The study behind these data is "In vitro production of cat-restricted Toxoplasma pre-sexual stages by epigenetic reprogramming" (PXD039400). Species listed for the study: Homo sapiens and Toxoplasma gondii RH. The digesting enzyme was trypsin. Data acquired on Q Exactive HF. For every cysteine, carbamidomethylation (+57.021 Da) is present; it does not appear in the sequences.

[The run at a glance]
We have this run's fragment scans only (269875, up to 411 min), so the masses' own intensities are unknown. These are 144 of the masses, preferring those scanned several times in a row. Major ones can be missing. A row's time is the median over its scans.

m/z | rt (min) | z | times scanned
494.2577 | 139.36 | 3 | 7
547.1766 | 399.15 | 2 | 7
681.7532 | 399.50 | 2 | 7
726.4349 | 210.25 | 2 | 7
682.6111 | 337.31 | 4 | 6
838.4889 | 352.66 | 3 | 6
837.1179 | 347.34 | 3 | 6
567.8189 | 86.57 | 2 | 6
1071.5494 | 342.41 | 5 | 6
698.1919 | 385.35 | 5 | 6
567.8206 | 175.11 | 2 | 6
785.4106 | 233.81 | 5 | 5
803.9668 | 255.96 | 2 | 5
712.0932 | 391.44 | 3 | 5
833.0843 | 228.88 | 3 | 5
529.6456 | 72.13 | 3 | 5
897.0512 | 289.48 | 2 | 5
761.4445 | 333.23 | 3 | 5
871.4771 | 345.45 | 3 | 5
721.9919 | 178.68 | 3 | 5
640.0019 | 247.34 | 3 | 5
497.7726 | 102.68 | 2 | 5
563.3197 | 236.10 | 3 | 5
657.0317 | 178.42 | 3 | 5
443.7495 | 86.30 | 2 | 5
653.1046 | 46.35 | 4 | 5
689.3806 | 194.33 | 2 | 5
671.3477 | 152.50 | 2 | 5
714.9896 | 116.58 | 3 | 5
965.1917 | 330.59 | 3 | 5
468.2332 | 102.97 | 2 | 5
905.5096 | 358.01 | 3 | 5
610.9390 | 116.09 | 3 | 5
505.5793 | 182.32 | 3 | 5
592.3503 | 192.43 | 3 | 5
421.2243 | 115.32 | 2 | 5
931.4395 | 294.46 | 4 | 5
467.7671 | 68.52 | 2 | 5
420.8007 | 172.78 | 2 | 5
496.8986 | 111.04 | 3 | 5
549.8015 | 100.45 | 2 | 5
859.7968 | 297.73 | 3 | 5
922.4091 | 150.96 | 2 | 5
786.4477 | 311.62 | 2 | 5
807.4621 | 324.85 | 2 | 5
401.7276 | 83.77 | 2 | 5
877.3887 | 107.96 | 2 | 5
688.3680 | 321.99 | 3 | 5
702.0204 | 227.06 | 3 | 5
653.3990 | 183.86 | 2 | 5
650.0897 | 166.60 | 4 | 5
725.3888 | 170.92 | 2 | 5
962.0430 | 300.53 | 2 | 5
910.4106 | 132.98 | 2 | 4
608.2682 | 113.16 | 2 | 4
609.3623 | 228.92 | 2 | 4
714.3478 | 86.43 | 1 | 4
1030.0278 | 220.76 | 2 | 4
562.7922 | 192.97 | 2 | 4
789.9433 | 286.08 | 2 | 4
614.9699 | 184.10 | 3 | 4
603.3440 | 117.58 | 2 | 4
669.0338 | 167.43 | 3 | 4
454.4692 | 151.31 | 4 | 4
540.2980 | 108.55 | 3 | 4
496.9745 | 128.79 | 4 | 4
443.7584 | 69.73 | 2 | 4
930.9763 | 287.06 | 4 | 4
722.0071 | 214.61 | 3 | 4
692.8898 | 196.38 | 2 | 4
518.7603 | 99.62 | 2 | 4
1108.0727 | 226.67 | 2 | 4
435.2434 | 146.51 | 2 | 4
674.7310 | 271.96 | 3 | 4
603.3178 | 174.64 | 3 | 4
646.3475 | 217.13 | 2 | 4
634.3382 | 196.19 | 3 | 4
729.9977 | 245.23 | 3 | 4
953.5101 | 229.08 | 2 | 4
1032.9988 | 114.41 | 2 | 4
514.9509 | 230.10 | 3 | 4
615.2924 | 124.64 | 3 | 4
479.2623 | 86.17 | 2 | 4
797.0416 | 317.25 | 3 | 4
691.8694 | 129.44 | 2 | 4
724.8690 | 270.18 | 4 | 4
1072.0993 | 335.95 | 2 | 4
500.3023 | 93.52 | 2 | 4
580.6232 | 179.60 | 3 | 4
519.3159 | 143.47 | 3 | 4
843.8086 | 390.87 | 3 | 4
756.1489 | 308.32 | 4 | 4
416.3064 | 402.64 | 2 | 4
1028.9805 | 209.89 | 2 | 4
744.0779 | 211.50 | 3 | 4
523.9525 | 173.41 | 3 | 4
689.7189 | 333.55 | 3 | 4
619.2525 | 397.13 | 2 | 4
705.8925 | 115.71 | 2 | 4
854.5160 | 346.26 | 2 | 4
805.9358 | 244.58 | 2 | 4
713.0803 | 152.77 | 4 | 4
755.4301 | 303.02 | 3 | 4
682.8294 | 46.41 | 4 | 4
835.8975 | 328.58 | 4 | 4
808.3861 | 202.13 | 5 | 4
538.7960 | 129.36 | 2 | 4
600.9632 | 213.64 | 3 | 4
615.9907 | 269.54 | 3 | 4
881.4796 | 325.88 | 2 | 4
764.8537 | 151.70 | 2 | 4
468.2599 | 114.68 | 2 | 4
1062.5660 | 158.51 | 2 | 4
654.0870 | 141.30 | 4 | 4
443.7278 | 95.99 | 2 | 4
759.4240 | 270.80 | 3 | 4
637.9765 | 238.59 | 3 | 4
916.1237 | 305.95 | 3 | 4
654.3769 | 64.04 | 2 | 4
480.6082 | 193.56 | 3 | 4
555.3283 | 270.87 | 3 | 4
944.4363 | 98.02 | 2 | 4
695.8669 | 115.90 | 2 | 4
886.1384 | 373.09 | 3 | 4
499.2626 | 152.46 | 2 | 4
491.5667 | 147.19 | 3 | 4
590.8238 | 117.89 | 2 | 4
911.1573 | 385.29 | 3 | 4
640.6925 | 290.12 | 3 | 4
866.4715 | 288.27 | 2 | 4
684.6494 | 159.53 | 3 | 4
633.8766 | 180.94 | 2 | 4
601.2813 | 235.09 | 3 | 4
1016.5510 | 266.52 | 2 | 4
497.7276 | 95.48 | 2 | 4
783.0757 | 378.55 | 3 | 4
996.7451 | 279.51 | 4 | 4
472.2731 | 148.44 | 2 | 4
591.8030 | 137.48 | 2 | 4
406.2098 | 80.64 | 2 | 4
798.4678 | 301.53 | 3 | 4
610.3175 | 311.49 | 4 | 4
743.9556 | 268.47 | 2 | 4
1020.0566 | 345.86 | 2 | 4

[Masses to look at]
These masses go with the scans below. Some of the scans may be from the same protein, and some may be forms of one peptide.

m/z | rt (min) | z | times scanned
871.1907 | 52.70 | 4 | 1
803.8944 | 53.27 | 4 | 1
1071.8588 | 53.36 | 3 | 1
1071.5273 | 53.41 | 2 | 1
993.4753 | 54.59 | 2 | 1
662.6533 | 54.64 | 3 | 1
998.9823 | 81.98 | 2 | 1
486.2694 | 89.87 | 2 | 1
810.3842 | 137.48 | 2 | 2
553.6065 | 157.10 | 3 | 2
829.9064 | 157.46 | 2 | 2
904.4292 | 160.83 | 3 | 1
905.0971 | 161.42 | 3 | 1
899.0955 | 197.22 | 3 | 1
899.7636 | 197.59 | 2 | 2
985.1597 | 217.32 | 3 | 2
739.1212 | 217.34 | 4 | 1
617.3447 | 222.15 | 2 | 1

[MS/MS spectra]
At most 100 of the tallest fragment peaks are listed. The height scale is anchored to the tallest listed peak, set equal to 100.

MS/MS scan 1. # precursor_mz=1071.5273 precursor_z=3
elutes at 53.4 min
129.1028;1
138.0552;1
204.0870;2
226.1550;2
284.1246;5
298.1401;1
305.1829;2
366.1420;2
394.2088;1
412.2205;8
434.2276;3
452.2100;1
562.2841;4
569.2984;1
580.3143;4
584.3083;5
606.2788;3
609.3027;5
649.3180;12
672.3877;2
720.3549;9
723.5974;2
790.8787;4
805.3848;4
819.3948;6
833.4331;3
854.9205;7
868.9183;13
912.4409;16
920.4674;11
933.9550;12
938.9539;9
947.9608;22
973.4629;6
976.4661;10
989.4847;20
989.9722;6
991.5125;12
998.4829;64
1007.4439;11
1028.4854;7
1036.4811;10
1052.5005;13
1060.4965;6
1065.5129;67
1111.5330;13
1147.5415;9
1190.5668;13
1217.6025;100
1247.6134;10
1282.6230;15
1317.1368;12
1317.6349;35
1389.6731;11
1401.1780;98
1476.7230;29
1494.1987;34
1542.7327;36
Matched peaks:
305.18  y3
434.23  y4
562.28  y5
649.32  y6
720.35  y7
833.43  y8
920.47  y9
991.51  y10
1217.60  y12
609.30  y12 2+
1389.67  y14
1476.72  y15
1317.14  y27 2+
1401.18  y29 2+
1494.20  y31 2+
1542.73  y32 2+
226.16  b2
412.22  b4
580.31  b6
790.88  b16 2+
819.39  b17 2+
868.92  b18 2+
912.44  b19 2+
947.96  b20 2+
998.48  b21 2+
1111.53  b23 2+
1190.57  b25 2+
1282.62  b27 2+
129.10  y1-H2O
394.21  b4-H2O
938.95  b20-H2O 2+
989.48  b21-H2O 2+
989.97  b21-NH3 2+
1317.63  b28-NH3 2+
1065.51  precursor-H2O 3+
284.12  internal-PGE
298.14  internal-EPA
569.30  internal-PEASLA
Matches:
1. KPGEPAPSTRPSGSACGVSATPEASLASQESAK, probability 0.99
From: Cyclic phosphodiesterase-like protein (TGRH88_063530, A0A7J6JVE8, Toxoplasma gondii)

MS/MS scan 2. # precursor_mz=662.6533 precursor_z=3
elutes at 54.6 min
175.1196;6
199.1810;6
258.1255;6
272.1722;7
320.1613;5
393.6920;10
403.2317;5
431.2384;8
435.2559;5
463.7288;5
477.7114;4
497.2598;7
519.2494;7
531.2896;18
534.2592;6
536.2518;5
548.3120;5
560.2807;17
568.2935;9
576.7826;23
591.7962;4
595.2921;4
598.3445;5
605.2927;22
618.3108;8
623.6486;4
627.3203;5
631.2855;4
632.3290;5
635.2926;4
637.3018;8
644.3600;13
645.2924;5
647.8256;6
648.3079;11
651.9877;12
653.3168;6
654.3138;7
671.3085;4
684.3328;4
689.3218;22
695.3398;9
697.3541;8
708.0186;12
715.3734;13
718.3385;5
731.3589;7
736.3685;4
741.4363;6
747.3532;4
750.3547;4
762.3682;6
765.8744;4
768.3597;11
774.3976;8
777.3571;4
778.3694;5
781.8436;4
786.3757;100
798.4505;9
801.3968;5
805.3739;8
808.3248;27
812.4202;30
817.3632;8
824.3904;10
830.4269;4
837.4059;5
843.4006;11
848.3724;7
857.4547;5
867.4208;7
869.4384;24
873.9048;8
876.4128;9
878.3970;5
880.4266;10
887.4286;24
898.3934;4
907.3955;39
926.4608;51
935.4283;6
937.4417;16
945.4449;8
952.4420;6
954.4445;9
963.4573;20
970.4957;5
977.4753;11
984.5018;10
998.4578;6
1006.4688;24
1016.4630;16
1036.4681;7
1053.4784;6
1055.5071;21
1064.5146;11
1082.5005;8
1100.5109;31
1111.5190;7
Matched peaks:
175.12  y1
431.24  y4
560.28  y5
689.32  y6
786.38  y7
393.69  y7 2+
887.43  y8
1016.46  y9
970.50  b9
671.31  y6-H2O
768.36  y7-H2O
998.46  y9-H2O
1082.50  b10-NH3
199.18  a2
Matches:
1. LLNATAEEQETPEEAANR, probability 0.90
From: Cyclic phosphodiesterase-like protein (TGRH88_063530, A0A7J6JVE8, Toxoplasma gondii)

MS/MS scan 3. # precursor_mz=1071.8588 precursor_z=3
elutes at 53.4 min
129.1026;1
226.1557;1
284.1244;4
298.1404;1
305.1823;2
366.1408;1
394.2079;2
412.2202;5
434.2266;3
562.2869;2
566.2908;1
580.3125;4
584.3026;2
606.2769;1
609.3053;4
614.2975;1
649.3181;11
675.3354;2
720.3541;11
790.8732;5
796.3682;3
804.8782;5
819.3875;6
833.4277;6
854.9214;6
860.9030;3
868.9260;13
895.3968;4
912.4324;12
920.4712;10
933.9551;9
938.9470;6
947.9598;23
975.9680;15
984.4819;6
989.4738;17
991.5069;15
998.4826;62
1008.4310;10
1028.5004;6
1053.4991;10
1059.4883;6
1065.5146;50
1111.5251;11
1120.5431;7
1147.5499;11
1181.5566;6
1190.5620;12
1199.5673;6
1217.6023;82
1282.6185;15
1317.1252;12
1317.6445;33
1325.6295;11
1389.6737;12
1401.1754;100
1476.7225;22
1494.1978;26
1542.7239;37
Matched peaks:
305.18  y3
434.23  y4
562.29  y5
649.32  y6
720.35  y7
833.43  y8
920.47  y9
991.51  y10
1120.54  y11
1217.60  y12
609.31  y12 2+
1389.67  y14
1476.72  y15
975.97  y20 2+
1317.13  y27 2+
1401.18  y29 2+
1494.20  y31 2+
1542.72  y32 2+
226.16  b2
412.22  b4
580.31  b6
675.34  b14 2+
790.87  b16 2+
819.39  b17 2+
868.93  b18 2+
912.43  b19 2+
947.96  b20 2+
998.48  b21 2+
1111.53  b23 2+
1190.56  b25 2+
1282.62  b27 2+
129.10  y1-H2O
394.21  b4-H2O
938.95  b20-H2O 2+
989.47  b21-H2O 2+
1181.56  b25-H2O 2+
1317.64  b28-NH3 2+
1065.51  precursor-H2O 3+
284.12  internal-PGE
298.14  internal-EPA
Matches:
1. KPGEPAPSTRPSGSACGVSATPEASLASQESAK via the M+1 peak, probability 0.99
From: Cyclic phosphodiesterase-like protein (TGRH88_063530, A0A7J6JVE8, Toxoplasma gondii)

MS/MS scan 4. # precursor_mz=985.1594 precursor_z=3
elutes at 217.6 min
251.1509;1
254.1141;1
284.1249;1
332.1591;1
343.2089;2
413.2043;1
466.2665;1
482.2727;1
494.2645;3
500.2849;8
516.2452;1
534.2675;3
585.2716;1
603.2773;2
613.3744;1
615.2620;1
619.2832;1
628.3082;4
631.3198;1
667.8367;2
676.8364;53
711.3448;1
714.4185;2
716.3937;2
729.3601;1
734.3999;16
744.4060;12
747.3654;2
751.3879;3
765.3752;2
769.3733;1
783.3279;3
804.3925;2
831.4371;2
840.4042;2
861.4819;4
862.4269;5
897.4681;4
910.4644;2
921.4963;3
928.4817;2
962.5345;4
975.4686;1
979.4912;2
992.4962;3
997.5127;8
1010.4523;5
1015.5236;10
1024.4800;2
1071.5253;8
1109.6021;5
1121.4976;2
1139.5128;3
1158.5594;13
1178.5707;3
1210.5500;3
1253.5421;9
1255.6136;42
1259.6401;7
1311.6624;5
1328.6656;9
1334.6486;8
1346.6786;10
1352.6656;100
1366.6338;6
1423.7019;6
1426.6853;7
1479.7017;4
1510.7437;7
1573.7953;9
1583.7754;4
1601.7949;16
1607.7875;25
Matched peaks:
343.21  y3
734.40  y6
897.47  y7
1071.53  y9
1158.56  y10
1255.61  y11
628.31  y11 2+
1352.67  y12
676.84  y12 2+
1423.70  y13
1510.74  y14
1607.79  y15
804.39  y15 2+
251.15  b2
534.27  b5
631.32  b6
744.41  b7
928.48  b9
1015.52  b10
1259.64  b12
1346.68  b13
1601.79  b16
1334.65  y12-H2O
667.84  y12-H2O 2+
747.37  y14-NH3 2+
997.51  b10-H2O
1328.67  b13-H2O
1583.78  b16-H2O
1573.80  a16
284.12  internal-PDA
332.16  internal-SPF
494.26  internal-PDAPL
516.25  internal-PSSPF
603.28  internal-PSSPFS
Matches:
1. LHPDAPLPSSPFSPSAPPSSSYPFFPAR, probability 0.99
From: Cyclic phosphodiesterase-like protein (TGRH88_063530, A0A7J6JVE8, Toxoplasma gondii)

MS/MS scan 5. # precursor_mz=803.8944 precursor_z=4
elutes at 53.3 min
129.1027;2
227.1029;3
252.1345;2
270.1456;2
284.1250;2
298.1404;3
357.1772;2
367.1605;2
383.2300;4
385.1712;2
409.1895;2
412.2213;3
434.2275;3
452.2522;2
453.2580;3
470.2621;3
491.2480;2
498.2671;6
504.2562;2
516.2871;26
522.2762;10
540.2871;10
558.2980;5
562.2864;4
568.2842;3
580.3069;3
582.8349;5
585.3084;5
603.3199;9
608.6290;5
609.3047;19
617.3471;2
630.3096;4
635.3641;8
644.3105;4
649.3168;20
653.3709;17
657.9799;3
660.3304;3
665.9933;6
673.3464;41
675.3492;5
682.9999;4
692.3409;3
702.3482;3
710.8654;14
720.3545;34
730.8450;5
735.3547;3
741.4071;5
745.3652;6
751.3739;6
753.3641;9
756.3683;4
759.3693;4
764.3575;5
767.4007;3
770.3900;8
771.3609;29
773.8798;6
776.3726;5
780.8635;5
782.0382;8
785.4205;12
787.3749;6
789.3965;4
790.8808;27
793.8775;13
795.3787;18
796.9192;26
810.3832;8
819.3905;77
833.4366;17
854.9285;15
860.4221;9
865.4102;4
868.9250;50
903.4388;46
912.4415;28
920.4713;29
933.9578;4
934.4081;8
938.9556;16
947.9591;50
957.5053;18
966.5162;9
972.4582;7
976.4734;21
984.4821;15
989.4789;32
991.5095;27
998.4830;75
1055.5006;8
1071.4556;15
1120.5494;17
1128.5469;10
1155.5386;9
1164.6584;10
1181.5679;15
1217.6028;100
The same neutral mass as scan 1, at another charge and at about the same time. The peaks in common include that scan's y5, y6, y7, y8, y9, y10, y12 and y12 2+.
Matched peaks:
434.23  y4
562.29  y5
649.32  y6
720.35  y7
833.44  y8
920.47  y9
991.51  y10
1120.55  y11
1217.60  y12
609.30  y12 2+
412.22  b4
580.31  b6
603.32  b12 2+
675.35  b14 2+
710.87  b15 2+
790.88  b16 2+
819.39  b17 2+
868.93  b18 2+
912.44  b19 2+
608.63  b19 3+
947.96  b20 2+
998.48  b21 2+
665.99  b21 3+
129.10  y1-H2O
702.35  y7-H2O
903.44  y9-NH3
660.33  b7-NH3
810.38  b17-H2O 2+
938.96  b20-H2O 2+
989.48  b21-H2O 2+
1181.57  b25-H2O 2+
227.10  internal-EP
252.13  internal-ATP-H2O
270.15  internal-ATP
284.13  internal-PGE
298.14  internal-EPA
357.18  internal-APST
385.17  internal-PEAS
Matches:
1. KPGEPAPSTRPSGSACGVSATPEASLASQESAK, probability 0.99
From: Cyclic phosphodiesterase-like protein (TGRH88_063530, A0A7J6JVE8, Toxoplasma gondii)

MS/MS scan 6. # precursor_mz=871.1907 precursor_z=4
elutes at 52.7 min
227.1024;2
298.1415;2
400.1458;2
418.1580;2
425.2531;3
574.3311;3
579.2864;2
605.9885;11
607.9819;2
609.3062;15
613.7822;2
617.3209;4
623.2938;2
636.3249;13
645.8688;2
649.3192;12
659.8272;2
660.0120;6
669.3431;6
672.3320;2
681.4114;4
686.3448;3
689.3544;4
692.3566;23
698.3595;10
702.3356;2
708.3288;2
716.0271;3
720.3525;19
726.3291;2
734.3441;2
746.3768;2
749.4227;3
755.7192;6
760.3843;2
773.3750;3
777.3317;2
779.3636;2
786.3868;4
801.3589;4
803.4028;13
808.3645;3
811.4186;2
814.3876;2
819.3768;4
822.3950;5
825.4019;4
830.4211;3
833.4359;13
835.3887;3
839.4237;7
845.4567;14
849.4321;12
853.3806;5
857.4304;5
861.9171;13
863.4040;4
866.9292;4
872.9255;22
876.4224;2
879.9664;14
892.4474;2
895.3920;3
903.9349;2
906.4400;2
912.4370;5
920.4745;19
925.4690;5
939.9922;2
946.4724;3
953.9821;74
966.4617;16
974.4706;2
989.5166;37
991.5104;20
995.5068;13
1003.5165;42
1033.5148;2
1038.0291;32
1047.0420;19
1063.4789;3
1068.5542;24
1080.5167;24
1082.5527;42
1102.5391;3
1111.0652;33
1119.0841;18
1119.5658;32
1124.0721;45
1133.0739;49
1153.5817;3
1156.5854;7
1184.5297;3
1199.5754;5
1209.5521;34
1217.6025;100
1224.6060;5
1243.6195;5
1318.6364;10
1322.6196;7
Compared with scan 1, this peptide measures about 269.17 Da heavier. Recurring here: scan 1's y6, y7, y8, y9, y10, y12 and y12 2+. Shifted by that mass, divided by the ion's charge: that scan's b16 2+ to 925.47 (b18 2+ here), b17 2+ to 953.98 (b19 2+ here), b18 2+ to 1003.52 (b20 2+ here), b19 2+ to 1047.04 (b21 2+ here), b20 2+ to 1082.55 (b22 2+ here).
Matched peaks:
649.32  y6
720.35  y7
833.44  y8
920.47  y9
991.51  y10
1217.60  y12
609.31  y12 2+
1318.64  y13
659.83  y13 2+
681.41  b6
425.25  b8 2+
645.87  b12 2+
845.46  b17 2+
925.47  b18 2+
617.32  b18 3+
953.98  b19 2+
636.32  b19 3+
1003.52  b20 2+
669.34  b20 3+
1047.04  b21 2+
698.36  b21 3+
1082.55  b22 2+
1133.07  b23 2+
755.72  b23 3+
702.34  y7-H2O
974.47  y10-NH3
1102.54  y11-H2O
1199.58  y12-H2O
686.34  y14-H2O 2+
1038.03  b21-H2O 2+
1124.07  b23-H2O 2+
866.93  precursor-NH3 4+
227.10  internal-EP
298.14  internal-EPA
Matches:
1. IRKPGEPAPSTRPSGSACGVSATPEASLASQESAK, probability 0.90
From: Cyclic phosphodiesterase-like protein (TGRH88_063530, A0A7J6JVE8, Toxoplasma gondii)

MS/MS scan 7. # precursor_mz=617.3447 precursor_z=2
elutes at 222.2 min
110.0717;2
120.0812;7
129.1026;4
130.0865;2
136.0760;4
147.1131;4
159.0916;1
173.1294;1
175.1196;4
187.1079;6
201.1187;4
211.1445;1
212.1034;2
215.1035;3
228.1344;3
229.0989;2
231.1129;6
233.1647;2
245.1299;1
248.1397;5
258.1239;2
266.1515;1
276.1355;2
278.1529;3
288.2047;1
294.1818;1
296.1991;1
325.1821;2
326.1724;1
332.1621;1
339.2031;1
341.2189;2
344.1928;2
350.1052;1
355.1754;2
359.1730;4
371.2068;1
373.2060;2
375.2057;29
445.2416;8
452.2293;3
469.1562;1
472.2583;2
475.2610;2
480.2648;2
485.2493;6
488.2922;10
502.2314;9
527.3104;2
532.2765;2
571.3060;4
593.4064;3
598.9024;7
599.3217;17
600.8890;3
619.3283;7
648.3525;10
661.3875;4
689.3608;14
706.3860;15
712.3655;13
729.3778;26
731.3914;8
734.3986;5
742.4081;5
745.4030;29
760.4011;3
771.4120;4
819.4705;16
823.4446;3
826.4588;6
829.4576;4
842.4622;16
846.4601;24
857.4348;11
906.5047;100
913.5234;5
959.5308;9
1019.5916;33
Matched peaks:
175.12  y1
706.39  y5
819.47  y6
906.50  y7
1019.59  y8
215.10  b2
689.36  y5-NH3
445.24  y7-NH3 2+
187.11  a2
532.28  internal-ISLW[Dioxidation]
159.09  imm. W
Matches:
1. DVISLW[Dioxidation]LTVR, probability 0.85
From: Cyclic phosphodiesterase-like protein (TGRH88_063530, A0A7J6JVE8, Toxoplasma gondii)

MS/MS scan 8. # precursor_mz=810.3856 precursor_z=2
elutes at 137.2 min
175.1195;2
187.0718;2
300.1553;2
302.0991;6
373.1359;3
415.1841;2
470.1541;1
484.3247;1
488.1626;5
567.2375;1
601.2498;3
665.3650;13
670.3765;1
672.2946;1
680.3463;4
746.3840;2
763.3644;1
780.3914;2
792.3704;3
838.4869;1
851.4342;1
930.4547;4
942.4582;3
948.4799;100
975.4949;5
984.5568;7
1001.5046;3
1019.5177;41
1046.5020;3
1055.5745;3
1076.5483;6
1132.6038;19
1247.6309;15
Matched peaks:
175.12  y1
665.37  y5
780.39  y6
851.43  y7
948.48  y8
1019.52  y9
1132.60  y10
1247.63  y11
187.07  b2
302.10  b3
373.14  b4
488.16  b5
601.25  b6
763.36  y6-NH3
1001.50  y9-H2O
470.15  b5-H2O
300.16  internal-ADL
415.18  internal-DADL
Matches:
1. DADADLAPADTFLER, probability 0.99
From: Cyclic phosphodiesterase-like protein (TGRH88_063530, A0A7J6JVE8, Toxoplasma gondii)

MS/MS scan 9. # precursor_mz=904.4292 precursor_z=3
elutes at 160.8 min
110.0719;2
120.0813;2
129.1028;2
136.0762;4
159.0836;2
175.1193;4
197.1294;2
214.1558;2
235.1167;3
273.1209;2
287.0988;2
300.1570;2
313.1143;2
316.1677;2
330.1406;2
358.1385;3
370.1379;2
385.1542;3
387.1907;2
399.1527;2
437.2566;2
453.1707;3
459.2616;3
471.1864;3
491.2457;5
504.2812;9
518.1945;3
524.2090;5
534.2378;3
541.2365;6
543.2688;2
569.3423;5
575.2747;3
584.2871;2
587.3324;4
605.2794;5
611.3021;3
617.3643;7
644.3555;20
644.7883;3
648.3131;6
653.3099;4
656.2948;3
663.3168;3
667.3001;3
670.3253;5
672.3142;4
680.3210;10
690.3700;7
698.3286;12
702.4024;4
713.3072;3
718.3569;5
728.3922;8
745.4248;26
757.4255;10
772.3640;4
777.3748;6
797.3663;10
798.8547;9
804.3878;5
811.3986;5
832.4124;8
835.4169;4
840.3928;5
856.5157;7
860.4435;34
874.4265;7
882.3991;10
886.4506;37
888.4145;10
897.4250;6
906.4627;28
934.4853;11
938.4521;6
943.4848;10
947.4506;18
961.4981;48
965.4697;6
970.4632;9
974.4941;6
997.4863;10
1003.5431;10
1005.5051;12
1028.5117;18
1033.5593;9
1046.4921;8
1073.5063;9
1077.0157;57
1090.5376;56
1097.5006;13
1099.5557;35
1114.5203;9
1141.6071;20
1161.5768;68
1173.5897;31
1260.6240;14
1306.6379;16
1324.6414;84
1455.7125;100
Matched peaks:
175.12  y1
504.28  y4
617.36  y5
745.42  y6
860.44  y7
961.50  y8
1090.54  y9
1161.58  y10
1324.64  y11
287.10  b3
358.14  b4
644.79  b12 2+
728.39  y6-NH3
943.48  y8-H2O
1073.51  y9-NH3
1306.64  y11-H2O
330.14  a4
273.12  internal-NAS
110.07  imm. H
136.08  imm. Y
Matches:
1. GDNASYM[Oxidation]PHVSLVYAETDQLSLER, probability 0.99
From: Cyclic phosphodiesterase-like protein (TGRH88_063530, A0A7J6JVE8, Toxoplasma gondii)

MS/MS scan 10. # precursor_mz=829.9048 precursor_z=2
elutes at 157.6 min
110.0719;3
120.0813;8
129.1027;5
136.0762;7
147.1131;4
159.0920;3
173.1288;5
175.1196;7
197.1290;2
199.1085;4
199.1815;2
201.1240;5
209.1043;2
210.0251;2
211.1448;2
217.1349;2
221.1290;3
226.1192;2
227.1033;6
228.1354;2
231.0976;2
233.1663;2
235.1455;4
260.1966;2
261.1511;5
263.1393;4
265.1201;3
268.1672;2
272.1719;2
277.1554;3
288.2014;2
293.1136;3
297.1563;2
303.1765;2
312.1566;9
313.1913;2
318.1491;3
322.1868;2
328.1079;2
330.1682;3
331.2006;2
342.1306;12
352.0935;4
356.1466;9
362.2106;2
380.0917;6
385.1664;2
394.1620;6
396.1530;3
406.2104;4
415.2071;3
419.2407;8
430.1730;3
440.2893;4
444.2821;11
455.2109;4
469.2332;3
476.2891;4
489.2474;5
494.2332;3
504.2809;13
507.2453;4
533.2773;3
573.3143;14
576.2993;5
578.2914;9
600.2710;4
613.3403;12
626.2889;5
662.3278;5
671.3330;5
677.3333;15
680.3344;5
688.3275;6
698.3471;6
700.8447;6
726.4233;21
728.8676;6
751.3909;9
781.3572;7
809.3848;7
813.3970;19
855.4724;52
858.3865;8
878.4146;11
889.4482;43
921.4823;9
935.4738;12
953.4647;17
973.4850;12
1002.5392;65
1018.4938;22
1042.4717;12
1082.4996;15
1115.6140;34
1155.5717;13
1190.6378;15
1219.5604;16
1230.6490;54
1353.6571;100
Matched peaks:
175.12  y1
288.20  y2
476.29  y4
613.34  y5
726.42  y6
855.47  y7
1002.54  y8
1115.61  y9
1230.65  y10
728.87  y12 2+
419.24  y7-H2O 2+
671.33  y11-H2O 2+
342.13  internal-PED
455.21  internal-PEDL
110.07  imm. H
120.08  imm. F
Matches:
1. DSPEDLFELHSTLR, probability 0.99
From: Cyclic phosphodiesterase-like protein (TGRH88_063530, A0A7J6JVE8, Toxoplasma gondii)

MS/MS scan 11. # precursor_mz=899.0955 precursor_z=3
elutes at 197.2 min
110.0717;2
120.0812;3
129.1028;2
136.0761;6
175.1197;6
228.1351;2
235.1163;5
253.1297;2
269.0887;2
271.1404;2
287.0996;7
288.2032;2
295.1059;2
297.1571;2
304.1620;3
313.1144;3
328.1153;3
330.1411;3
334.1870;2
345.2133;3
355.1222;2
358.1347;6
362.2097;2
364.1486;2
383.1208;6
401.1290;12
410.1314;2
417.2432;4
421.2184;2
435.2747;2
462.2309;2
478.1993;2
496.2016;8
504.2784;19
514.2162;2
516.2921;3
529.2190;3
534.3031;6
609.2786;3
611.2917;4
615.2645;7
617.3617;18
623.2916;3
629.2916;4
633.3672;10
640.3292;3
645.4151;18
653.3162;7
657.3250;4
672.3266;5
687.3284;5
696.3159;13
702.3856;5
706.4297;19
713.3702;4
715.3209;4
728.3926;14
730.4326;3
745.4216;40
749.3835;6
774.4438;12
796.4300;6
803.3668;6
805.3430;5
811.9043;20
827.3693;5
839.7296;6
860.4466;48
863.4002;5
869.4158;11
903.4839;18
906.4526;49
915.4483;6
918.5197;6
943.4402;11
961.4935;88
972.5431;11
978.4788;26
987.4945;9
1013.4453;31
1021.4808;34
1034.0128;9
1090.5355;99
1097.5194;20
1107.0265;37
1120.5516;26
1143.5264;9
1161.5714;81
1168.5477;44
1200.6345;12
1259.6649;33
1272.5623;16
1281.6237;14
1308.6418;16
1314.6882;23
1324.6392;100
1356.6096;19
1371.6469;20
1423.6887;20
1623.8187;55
Compared with scan 9, the neutral mass is about 16.00 Da lighter. Recurring here: that scan's y4, y5, y6, y7, y8, y9, y10 and y11.
Matched peaks:
175.12  y1
304.16  y2
417.24  y3
504.28  y4
617.36  y5
745.42  y6
860.45  y7
961.49  y8
1090.54  y9
1161.57  y10
1324.64  y11
1423.69  y12
1623.82  y14
287.10  b3
358.13  b4
1272.56  b12
1371.65  b13
803.37  b15 2+
728.39  y6-NH3
269.09  b3-H2O
330.14  a4
235.12  internal-PH
334.19  internal-PHV
364.15  internal-YAE
421.22  internal-PHVS
529.22  internal-YMPH
534.30  internal-PHVSL
633.37  internal-PHVSLV
110.07  imm. H
136.08  imm. Y
Matches:
1. GDNASYMPHVSLVYAETDQLSLER, probability 0.99
From: Cyclic phosphodiesterase-like protein (TGRH88_063530, A0A7J6JVE8, Toxoplasma gondii)

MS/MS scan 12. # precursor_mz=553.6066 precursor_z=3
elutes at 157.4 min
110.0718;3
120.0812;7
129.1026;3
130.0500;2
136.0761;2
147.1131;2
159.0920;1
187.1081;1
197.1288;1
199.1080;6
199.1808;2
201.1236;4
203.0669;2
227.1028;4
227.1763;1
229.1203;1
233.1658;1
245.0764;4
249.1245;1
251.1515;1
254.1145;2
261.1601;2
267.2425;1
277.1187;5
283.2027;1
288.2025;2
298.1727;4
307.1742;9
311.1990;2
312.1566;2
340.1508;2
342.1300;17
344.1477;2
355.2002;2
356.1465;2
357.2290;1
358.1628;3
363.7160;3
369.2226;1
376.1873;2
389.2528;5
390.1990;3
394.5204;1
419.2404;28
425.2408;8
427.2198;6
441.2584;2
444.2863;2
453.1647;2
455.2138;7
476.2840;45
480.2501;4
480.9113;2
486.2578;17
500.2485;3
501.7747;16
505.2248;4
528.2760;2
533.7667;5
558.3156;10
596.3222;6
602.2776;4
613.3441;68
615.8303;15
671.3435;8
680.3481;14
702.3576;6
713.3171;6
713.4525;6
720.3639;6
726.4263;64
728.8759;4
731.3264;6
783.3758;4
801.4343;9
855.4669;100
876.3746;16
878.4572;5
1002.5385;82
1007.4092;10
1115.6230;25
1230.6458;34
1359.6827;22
The same neutral mass as scan 10, in a different charge state and at about the same time. Recurring here: that scan's y4, y5, y6, y7, y8, y9, y10 and y12 2+.
Matched peaks:
288.20  y2
389.25  y3
476.28  y4
613.34  y5
307.17  y5 2+
726.43  y6
363.72  y6 2+
855.47  y7
1002.54  y8
501.77  y8 2+
1115.62  y9
558.32  y9 2+
1230.65  y10
615.83  y10 2+
1359.68  y11
680.35  y11 2+
728.88  y12 2+
203.07  b2
596.32  y5-NH3
298.17  y5-H2O 2+
355.20  y6-NH3 2+
419.24  y7-H2O 2+
671.34  y11-H2O 2+
720.36  y12-NH3 2+
199.11  internal-PE-CO
201.12  internal-DL-CO
227.10  internal-PE
229.12  internal-DL
233.17  internal-LF-CO
245.08  internal-ED
249.12  internal-FE-CO
251.15  internal-LH
261.16  internal-LF
277.12  internal-FE
340.15  internal-EDL-H2O
342.13  internal-PED
358.16  internal-EDL
376.19  internal-DLF
455.21  internal-PEDL
731.33  internal-PEDLFE
110.07  imm. H
120.08  imm. F
Matches:
1. DSPEDLFELHSTLR, probability 0.99
From: Cyclic phosphodiesterase-like protein (TGRH88_063530, A0A7J6JVE8, Toxoplasma gondii)

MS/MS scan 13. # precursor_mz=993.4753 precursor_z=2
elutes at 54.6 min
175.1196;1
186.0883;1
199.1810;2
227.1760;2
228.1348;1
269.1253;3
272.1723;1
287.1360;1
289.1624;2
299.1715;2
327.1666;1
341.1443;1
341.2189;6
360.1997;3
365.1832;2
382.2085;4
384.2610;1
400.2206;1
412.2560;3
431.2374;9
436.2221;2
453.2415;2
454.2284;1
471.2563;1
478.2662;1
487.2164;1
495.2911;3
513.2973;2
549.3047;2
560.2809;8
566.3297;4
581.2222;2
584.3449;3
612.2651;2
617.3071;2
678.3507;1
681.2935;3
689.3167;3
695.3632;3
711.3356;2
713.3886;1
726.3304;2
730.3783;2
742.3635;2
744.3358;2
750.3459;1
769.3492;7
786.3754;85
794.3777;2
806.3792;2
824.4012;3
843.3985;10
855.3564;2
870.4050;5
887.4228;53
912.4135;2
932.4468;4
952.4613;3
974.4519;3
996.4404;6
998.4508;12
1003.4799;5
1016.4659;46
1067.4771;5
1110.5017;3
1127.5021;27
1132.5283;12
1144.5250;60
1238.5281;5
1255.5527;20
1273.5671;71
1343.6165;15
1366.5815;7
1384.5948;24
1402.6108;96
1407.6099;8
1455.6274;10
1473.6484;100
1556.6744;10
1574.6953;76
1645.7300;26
The same neutral mass as scan 2, at another charge and at about the same time. The peaks in common include that scan's y1, y4, y5, y6, y7, y8 and y9.
Matched peaks:
175.12  y1
289.16  y2
360.20  y3
431.24  y4
560.28  y5
689.32  y6
786.38  y7
887.42  y8
1016.47  y9
1144.53  y10
1273.57  y11
1402.61  y12
1473.65  y13
1574.70  y14
1645.73  y15
227.18  b2
341.22  b3
412.26  b4
584.34  b6
713.39  b7
769.35  y7-NH3
870.41  y8-NH3
998.45  y9-H2O
1127.50  y10-NH3
1255.55  y11-H2O
1384.59  y12-H2O
1455.63  y13-H2O
1556.67  y14-H2O
495.29  b5-H2O
566.33  b6-H2O
199.18  a2
384.26  a4
186.09  internal-NA
228.13  internal-LN
269.13  internal-NAT-H2O
287.14  internal-NAT
299.17  internal-LNA
400.22  internal-LNAT
612.27  internal-PEEAAN
Matches:
1. LLNATAEEQETPEEAANR, probability 0.99
From: Cyclic phosphodiesterase-like protein (TGRH88_063530, A0A7J6JVE8, Toxoplasma gondii)

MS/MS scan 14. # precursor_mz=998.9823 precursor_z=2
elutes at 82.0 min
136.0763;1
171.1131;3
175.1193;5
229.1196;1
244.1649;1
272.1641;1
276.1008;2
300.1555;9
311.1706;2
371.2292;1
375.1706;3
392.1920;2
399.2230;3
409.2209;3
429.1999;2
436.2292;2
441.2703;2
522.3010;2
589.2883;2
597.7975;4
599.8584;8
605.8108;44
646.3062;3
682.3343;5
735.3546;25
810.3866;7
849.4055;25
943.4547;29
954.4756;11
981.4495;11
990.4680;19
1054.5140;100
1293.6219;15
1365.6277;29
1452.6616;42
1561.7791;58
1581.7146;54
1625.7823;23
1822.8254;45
Matched peaks:
175.12  y1
409.22  y3
522.30  y4
682.33  y5
810.39  y6
1054.51  y8
605.81  y9 2+
735.35  y12 2+
849.41  y14 2+
171.11  b2
300.16  b3
399.22  b4
943.45  b9
1822.83  b16
392.19  y3-NH3
1365.63  y11-NH3
1452.66  y12-NH3
1581.71  y13-NH3
272.16  a3
371.23  a4
990.47  precursor-NH3 2+
229.12  internal-EV
429.20  internal-AEVE
646.31  internal-PFQCI
136.08  imm. Y
Matches:
1. VAEVESGDRPFQCIYAR, probability 0.99
From: Cyclic phosphodiesterase-like protein (TGRH88_063530, A0A7J6JVE8, Toxoplasma gondii)

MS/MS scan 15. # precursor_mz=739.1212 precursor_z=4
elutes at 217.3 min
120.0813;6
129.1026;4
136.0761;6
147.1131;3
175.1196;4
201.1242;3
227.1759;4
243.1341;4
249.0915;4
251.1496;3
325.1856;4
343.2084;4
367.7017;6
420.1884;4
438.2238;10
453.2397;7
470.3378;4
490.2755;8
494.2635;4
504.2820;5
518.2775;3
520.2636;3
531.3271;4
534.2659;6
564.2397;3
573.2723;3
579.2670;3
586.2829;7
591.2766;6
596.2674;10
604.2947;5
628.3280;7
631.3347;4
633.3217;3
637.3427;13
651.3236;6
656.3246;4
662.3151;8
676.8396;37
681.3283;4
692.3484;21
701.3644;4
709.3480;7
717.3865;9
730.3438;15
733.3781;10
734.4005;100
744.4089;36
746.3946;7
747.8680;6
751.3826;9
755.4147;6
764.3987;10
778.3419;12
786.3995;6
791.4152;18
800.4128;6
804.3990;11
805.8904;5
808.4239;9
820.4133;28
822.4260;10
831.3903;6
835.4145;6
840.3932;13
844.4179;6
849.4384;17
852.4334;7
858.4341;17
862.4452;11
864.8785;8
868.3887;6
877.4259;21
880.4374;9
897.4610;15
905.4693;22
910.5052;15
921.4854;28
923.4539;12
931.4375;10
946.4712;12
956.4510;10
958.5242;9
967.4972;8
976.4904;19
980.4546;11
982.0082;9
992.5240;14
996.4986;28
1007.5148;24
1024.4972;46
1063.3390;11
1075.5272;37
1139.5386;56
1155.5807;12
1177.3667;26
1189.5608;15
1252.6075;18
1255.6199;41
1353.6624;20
Same neutral mass as scan 4, in a different charge state and at about the same time. Shared peaks include that scan's b5, b7, y3, y6, y7, y11, y12 2+ and y15 2+.
Matched peaks:
175.12  y1
343.21  y3
490.28  y4
637.34  y5
734.40  y6
367.70  y6 2+
897.46  y7
1255.62  y11
676.84  y12 2+
804.40  y15 2+
251.15  b2
534.27  b5
744.41  b7
880.44  y7-NH3
976.49  b20-H2O 2+
494.26  internal-PDAPL
120.08  imm. F
136.08  imm. Y
Matches:
1. LHPDAPLPSSPFSPSAPPSSSYPFFPAR, probability 0.90
From: Cyclic phosphodiesterase-like protein (TGRH88_063530, A0A7J6JVE8, Toxoplasma gondii)

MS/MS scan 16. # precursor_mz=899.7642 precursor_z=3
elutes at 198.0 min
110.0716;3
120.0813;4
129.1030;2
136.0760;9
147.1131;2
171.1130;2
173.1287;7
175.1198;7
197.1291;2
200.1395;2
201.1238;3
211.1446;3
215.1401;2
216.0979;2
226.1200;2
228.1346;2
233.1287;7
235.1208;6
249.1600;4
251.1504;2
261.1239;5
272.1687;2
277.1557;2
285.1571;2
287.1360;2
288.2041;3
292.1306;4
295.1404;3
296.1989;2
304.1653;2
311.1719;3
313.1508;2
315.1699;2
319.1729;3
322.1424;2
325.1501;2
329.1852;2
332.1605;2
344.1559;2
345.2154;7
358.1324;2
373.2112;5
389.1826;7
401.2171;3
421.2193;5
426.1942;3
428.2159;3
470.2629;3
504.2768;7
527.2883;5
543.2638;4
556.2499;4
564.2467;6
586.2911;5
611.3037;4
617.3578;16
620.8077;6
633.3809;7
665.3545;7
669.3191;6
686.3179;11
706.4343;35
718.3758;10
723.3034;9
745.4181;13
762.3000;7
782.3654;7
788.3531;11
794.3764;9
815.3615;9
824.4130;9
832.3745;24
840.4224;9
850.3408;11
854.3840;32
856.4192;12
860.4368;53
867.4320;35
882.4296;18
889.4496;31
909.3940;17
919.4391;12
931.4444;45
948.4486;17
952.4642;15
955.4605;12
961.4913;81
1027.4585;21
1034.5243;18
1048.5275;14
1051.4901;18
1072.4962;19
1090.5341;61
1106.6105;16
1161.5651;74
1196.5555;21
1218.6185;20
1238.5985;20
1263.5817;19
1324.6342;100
Matched peaks:
175.12  y1
304.17  y2
504.28  y4
617.36  y5
745.42  y6
373.21  y6 2+
860.44  y7
961.49  y8
1090.53  y9
1161.57  y10
1324.63  y11
358.13  b4
686.32  b13 2+
1196.56  b22 2+
287.14  y2-NH3
794.38  b15-H2O 2+
173.13  internal-SL-CO
201.12  internal-SL
421.22  internal-PHVS
110.07  imm. H
136.08  imm. Y
Matches:
1. GDNASYMPHVSLVYAETDQLSLER via the M+2 peak, probability 0.90
From: Cyclic phosphodiesterase-like protein (TGRH88_063530, A0A7J6JVE8, Toxoplasma gondii)

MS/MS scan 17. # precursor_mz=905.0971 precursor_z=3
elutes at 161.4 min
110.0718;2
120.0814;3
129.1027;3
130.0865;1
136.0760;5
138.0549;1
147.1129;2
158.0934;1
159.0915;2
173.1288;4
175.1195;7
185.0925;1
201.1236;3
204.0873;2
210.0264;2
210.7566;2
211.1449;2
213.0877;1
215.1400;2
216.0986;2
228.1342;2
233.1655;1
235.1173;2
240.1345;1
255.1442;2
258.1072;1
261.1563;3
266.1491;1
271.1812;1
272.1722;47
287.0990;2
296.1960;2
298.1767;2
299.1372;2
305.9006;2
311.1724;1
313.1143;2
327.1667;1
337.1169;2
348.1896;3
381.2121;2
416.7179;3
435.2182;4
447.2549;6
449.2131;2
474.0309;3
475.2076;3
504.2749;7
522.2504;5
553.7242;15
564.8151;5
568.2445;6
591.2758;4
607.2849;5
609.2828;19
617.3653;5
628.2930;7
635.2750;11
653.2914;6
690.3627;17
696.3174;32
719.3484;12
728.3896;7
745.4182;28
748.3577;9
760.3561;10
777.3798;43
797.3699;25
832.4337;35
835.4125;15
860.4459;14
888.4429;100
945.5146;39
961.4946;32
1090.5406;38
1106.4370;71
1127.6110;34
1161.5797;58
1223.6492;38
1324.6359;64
Matched peaks:
175.12  y1
504.27  y4
617.37  y5
745.42  y6
860.45  y7
961.49  y8
1090.54  y9
1161.58  y10
1324.64  y11
287.10  b3
158.09  y1-NH3
728.39  y6-NH3
110.07  imm. H
136.08  imm. Y
Matches:
1. GDNASYM[Oxidation]PHVSLVYAETDQLSLER via the M+2 peak, probability 0.90
From: Cyclic phosphodiesterase-like protein (TGRH88_063530, A0A7J6JVE8, Toxoplasma gondii)

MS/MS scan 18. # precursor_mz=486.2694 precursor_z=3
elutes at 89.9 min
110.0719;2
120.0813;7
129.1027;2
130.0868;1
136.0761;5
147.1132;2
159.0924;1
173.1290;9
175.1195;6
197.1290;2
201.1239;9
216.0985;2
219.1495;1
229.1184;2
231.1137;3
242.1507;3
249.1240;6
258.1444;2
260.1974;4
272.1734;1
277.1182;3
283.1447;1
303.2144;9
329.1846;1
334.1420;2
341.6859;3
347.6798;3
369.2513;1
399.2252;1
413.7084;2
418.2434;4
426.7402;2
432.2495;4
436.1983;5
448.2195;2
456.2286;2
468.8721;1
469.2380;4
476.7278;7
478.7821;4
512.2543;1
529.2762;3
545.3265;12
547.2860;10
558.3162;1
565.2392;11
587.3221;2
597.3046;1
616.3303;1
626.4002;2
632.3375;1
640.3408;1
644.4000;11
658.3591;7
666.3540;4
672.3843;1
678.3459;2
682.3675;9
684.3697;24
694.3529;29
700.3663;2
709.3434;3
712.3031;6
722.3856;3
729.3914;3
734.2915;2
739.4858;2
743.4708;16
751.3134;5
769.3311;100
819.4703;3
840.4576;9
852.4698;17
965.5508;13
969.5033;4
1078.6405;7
Matched peaks:
175.12  y1
682.37  y5
341.69  y5 2+
852.47  y7
426.74  y7 2+
965.55  y8
1078.64  y9
587.32  b5-H2O
110.07  imm. H
136.08  imm. Y
Matches:
1. YSQLLGLHEQLR, probability 0.90
From: Sorting nexin-17 (SNX17, Q15036, Homo sapiens)

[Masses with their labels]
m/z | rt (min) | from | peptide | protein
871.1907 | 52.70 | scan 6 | IRKPGEPAPSTRPSGSACGVSATPEASLASQESAK | Cyclic phosphodiesterase-like protein (A0A7J6JVE8)
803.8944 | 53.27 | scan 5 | KPGEPAPSTRPSGSACGVSATPEASLASQESAK | Cyclic phosphodiesterase-like protein (A0A7J6JVE8)
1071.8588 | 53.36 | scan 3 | KPGEPAPSTRPSGSACGVSATPEASLASQESAK via the M+1 peak | Cyclic phosphodiesterase-like protein (A0A7J6JVE8)
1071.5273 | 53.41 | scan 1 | KPGEPAPSTRPSGSACGVSATPEASLASQESAK | Cyclic phosphodiesterase-like protein (A0A7J6JVE8)
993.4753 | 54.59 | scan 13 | LLNATAEEQETPEEAANR | Cyclic phosphodiesterase-like protein (A0A7J6JVE8)
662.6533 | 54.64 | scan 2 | LLNATAEEQETPEEAANR | Cyclic phosphodiesterase-like protein (A0A7J6JVE8)
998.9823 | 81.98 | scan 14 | VAEVESGDRPFQCIYAR | Cyclic phosphodiesterase-like protein (A0A7J6JVE8)
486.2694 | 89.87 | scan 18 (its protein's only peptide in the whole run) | YSQLLGLHEQLR | SNX17 (rests on one peptide)
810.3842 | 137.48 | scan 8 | DADADLAPADTFLER | Cyclic phosphodiesterase-like protein (A0A7J6JVE8)
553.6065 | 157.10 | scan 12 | DSPEDLFELHSTLR | Cyclic phosphodiesterase-like protein (A0A7J6JVE8)
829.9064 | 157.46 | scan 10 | DSPEDLFELHSTLR | Cyclic phosphodiesterase-like protein (A0A7J6JVE8)
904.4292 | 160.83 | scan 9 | GDNASYM[Oxidation]PHVSLVYAETDQLSLER | Cyclic phosphodiesterase-like protein (A0A7J6JVE8)
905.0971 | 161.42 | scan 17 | GDNASYM[Oxidation]PHVSLVYAETDQLSLER via the M+2 peak | Cyclic phosphodiesterase-like protein (A0A7J6JVE8)
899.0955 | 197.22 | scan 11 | GDNASYMPHVSLVYAETDQLSLER | Cyclic phosphodiesterase-like protein (A0A7J6JVE8)
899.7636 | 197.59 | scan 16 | GDNASYMPHVSLVYAETDQLSLER via the M+2 peak | Cyclic phosphodiesterase-like protein (A0A7J6JVE8)
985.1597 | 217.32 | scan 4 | LHPDAPLPSSPFSPSAPPSSSYPFFPAR | Cyclic phosphodiesterase-like protein (A0A7J6JVE8)
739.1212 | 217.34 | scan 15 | LHPDAPLPSSPFSPSAPPSSSYPFFPAR | Cyclic phosphodiesterase-like protein (A0A7J6JVE8)
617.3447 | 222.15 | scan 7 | DVISLW[Dioxidation]LTVR | Cyclic phosphodiesterase-like protein (A0A7J6JVE8)

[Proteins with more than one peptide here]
- Scans 1, 2, 3, 4, 5, 6, 7, 8, 9, 10, 11, 12, 13, 14, 15, 16 and 17: 9 peptides of Cyclic phosphodiesterase-like protein (TGRH88_063530, A0A7J6JVE8, Toxoplasma gondii). These scans cover residues 14-51, 119-170, 180-193, 206-229, 236-253 and 260-274 of its 328 residues.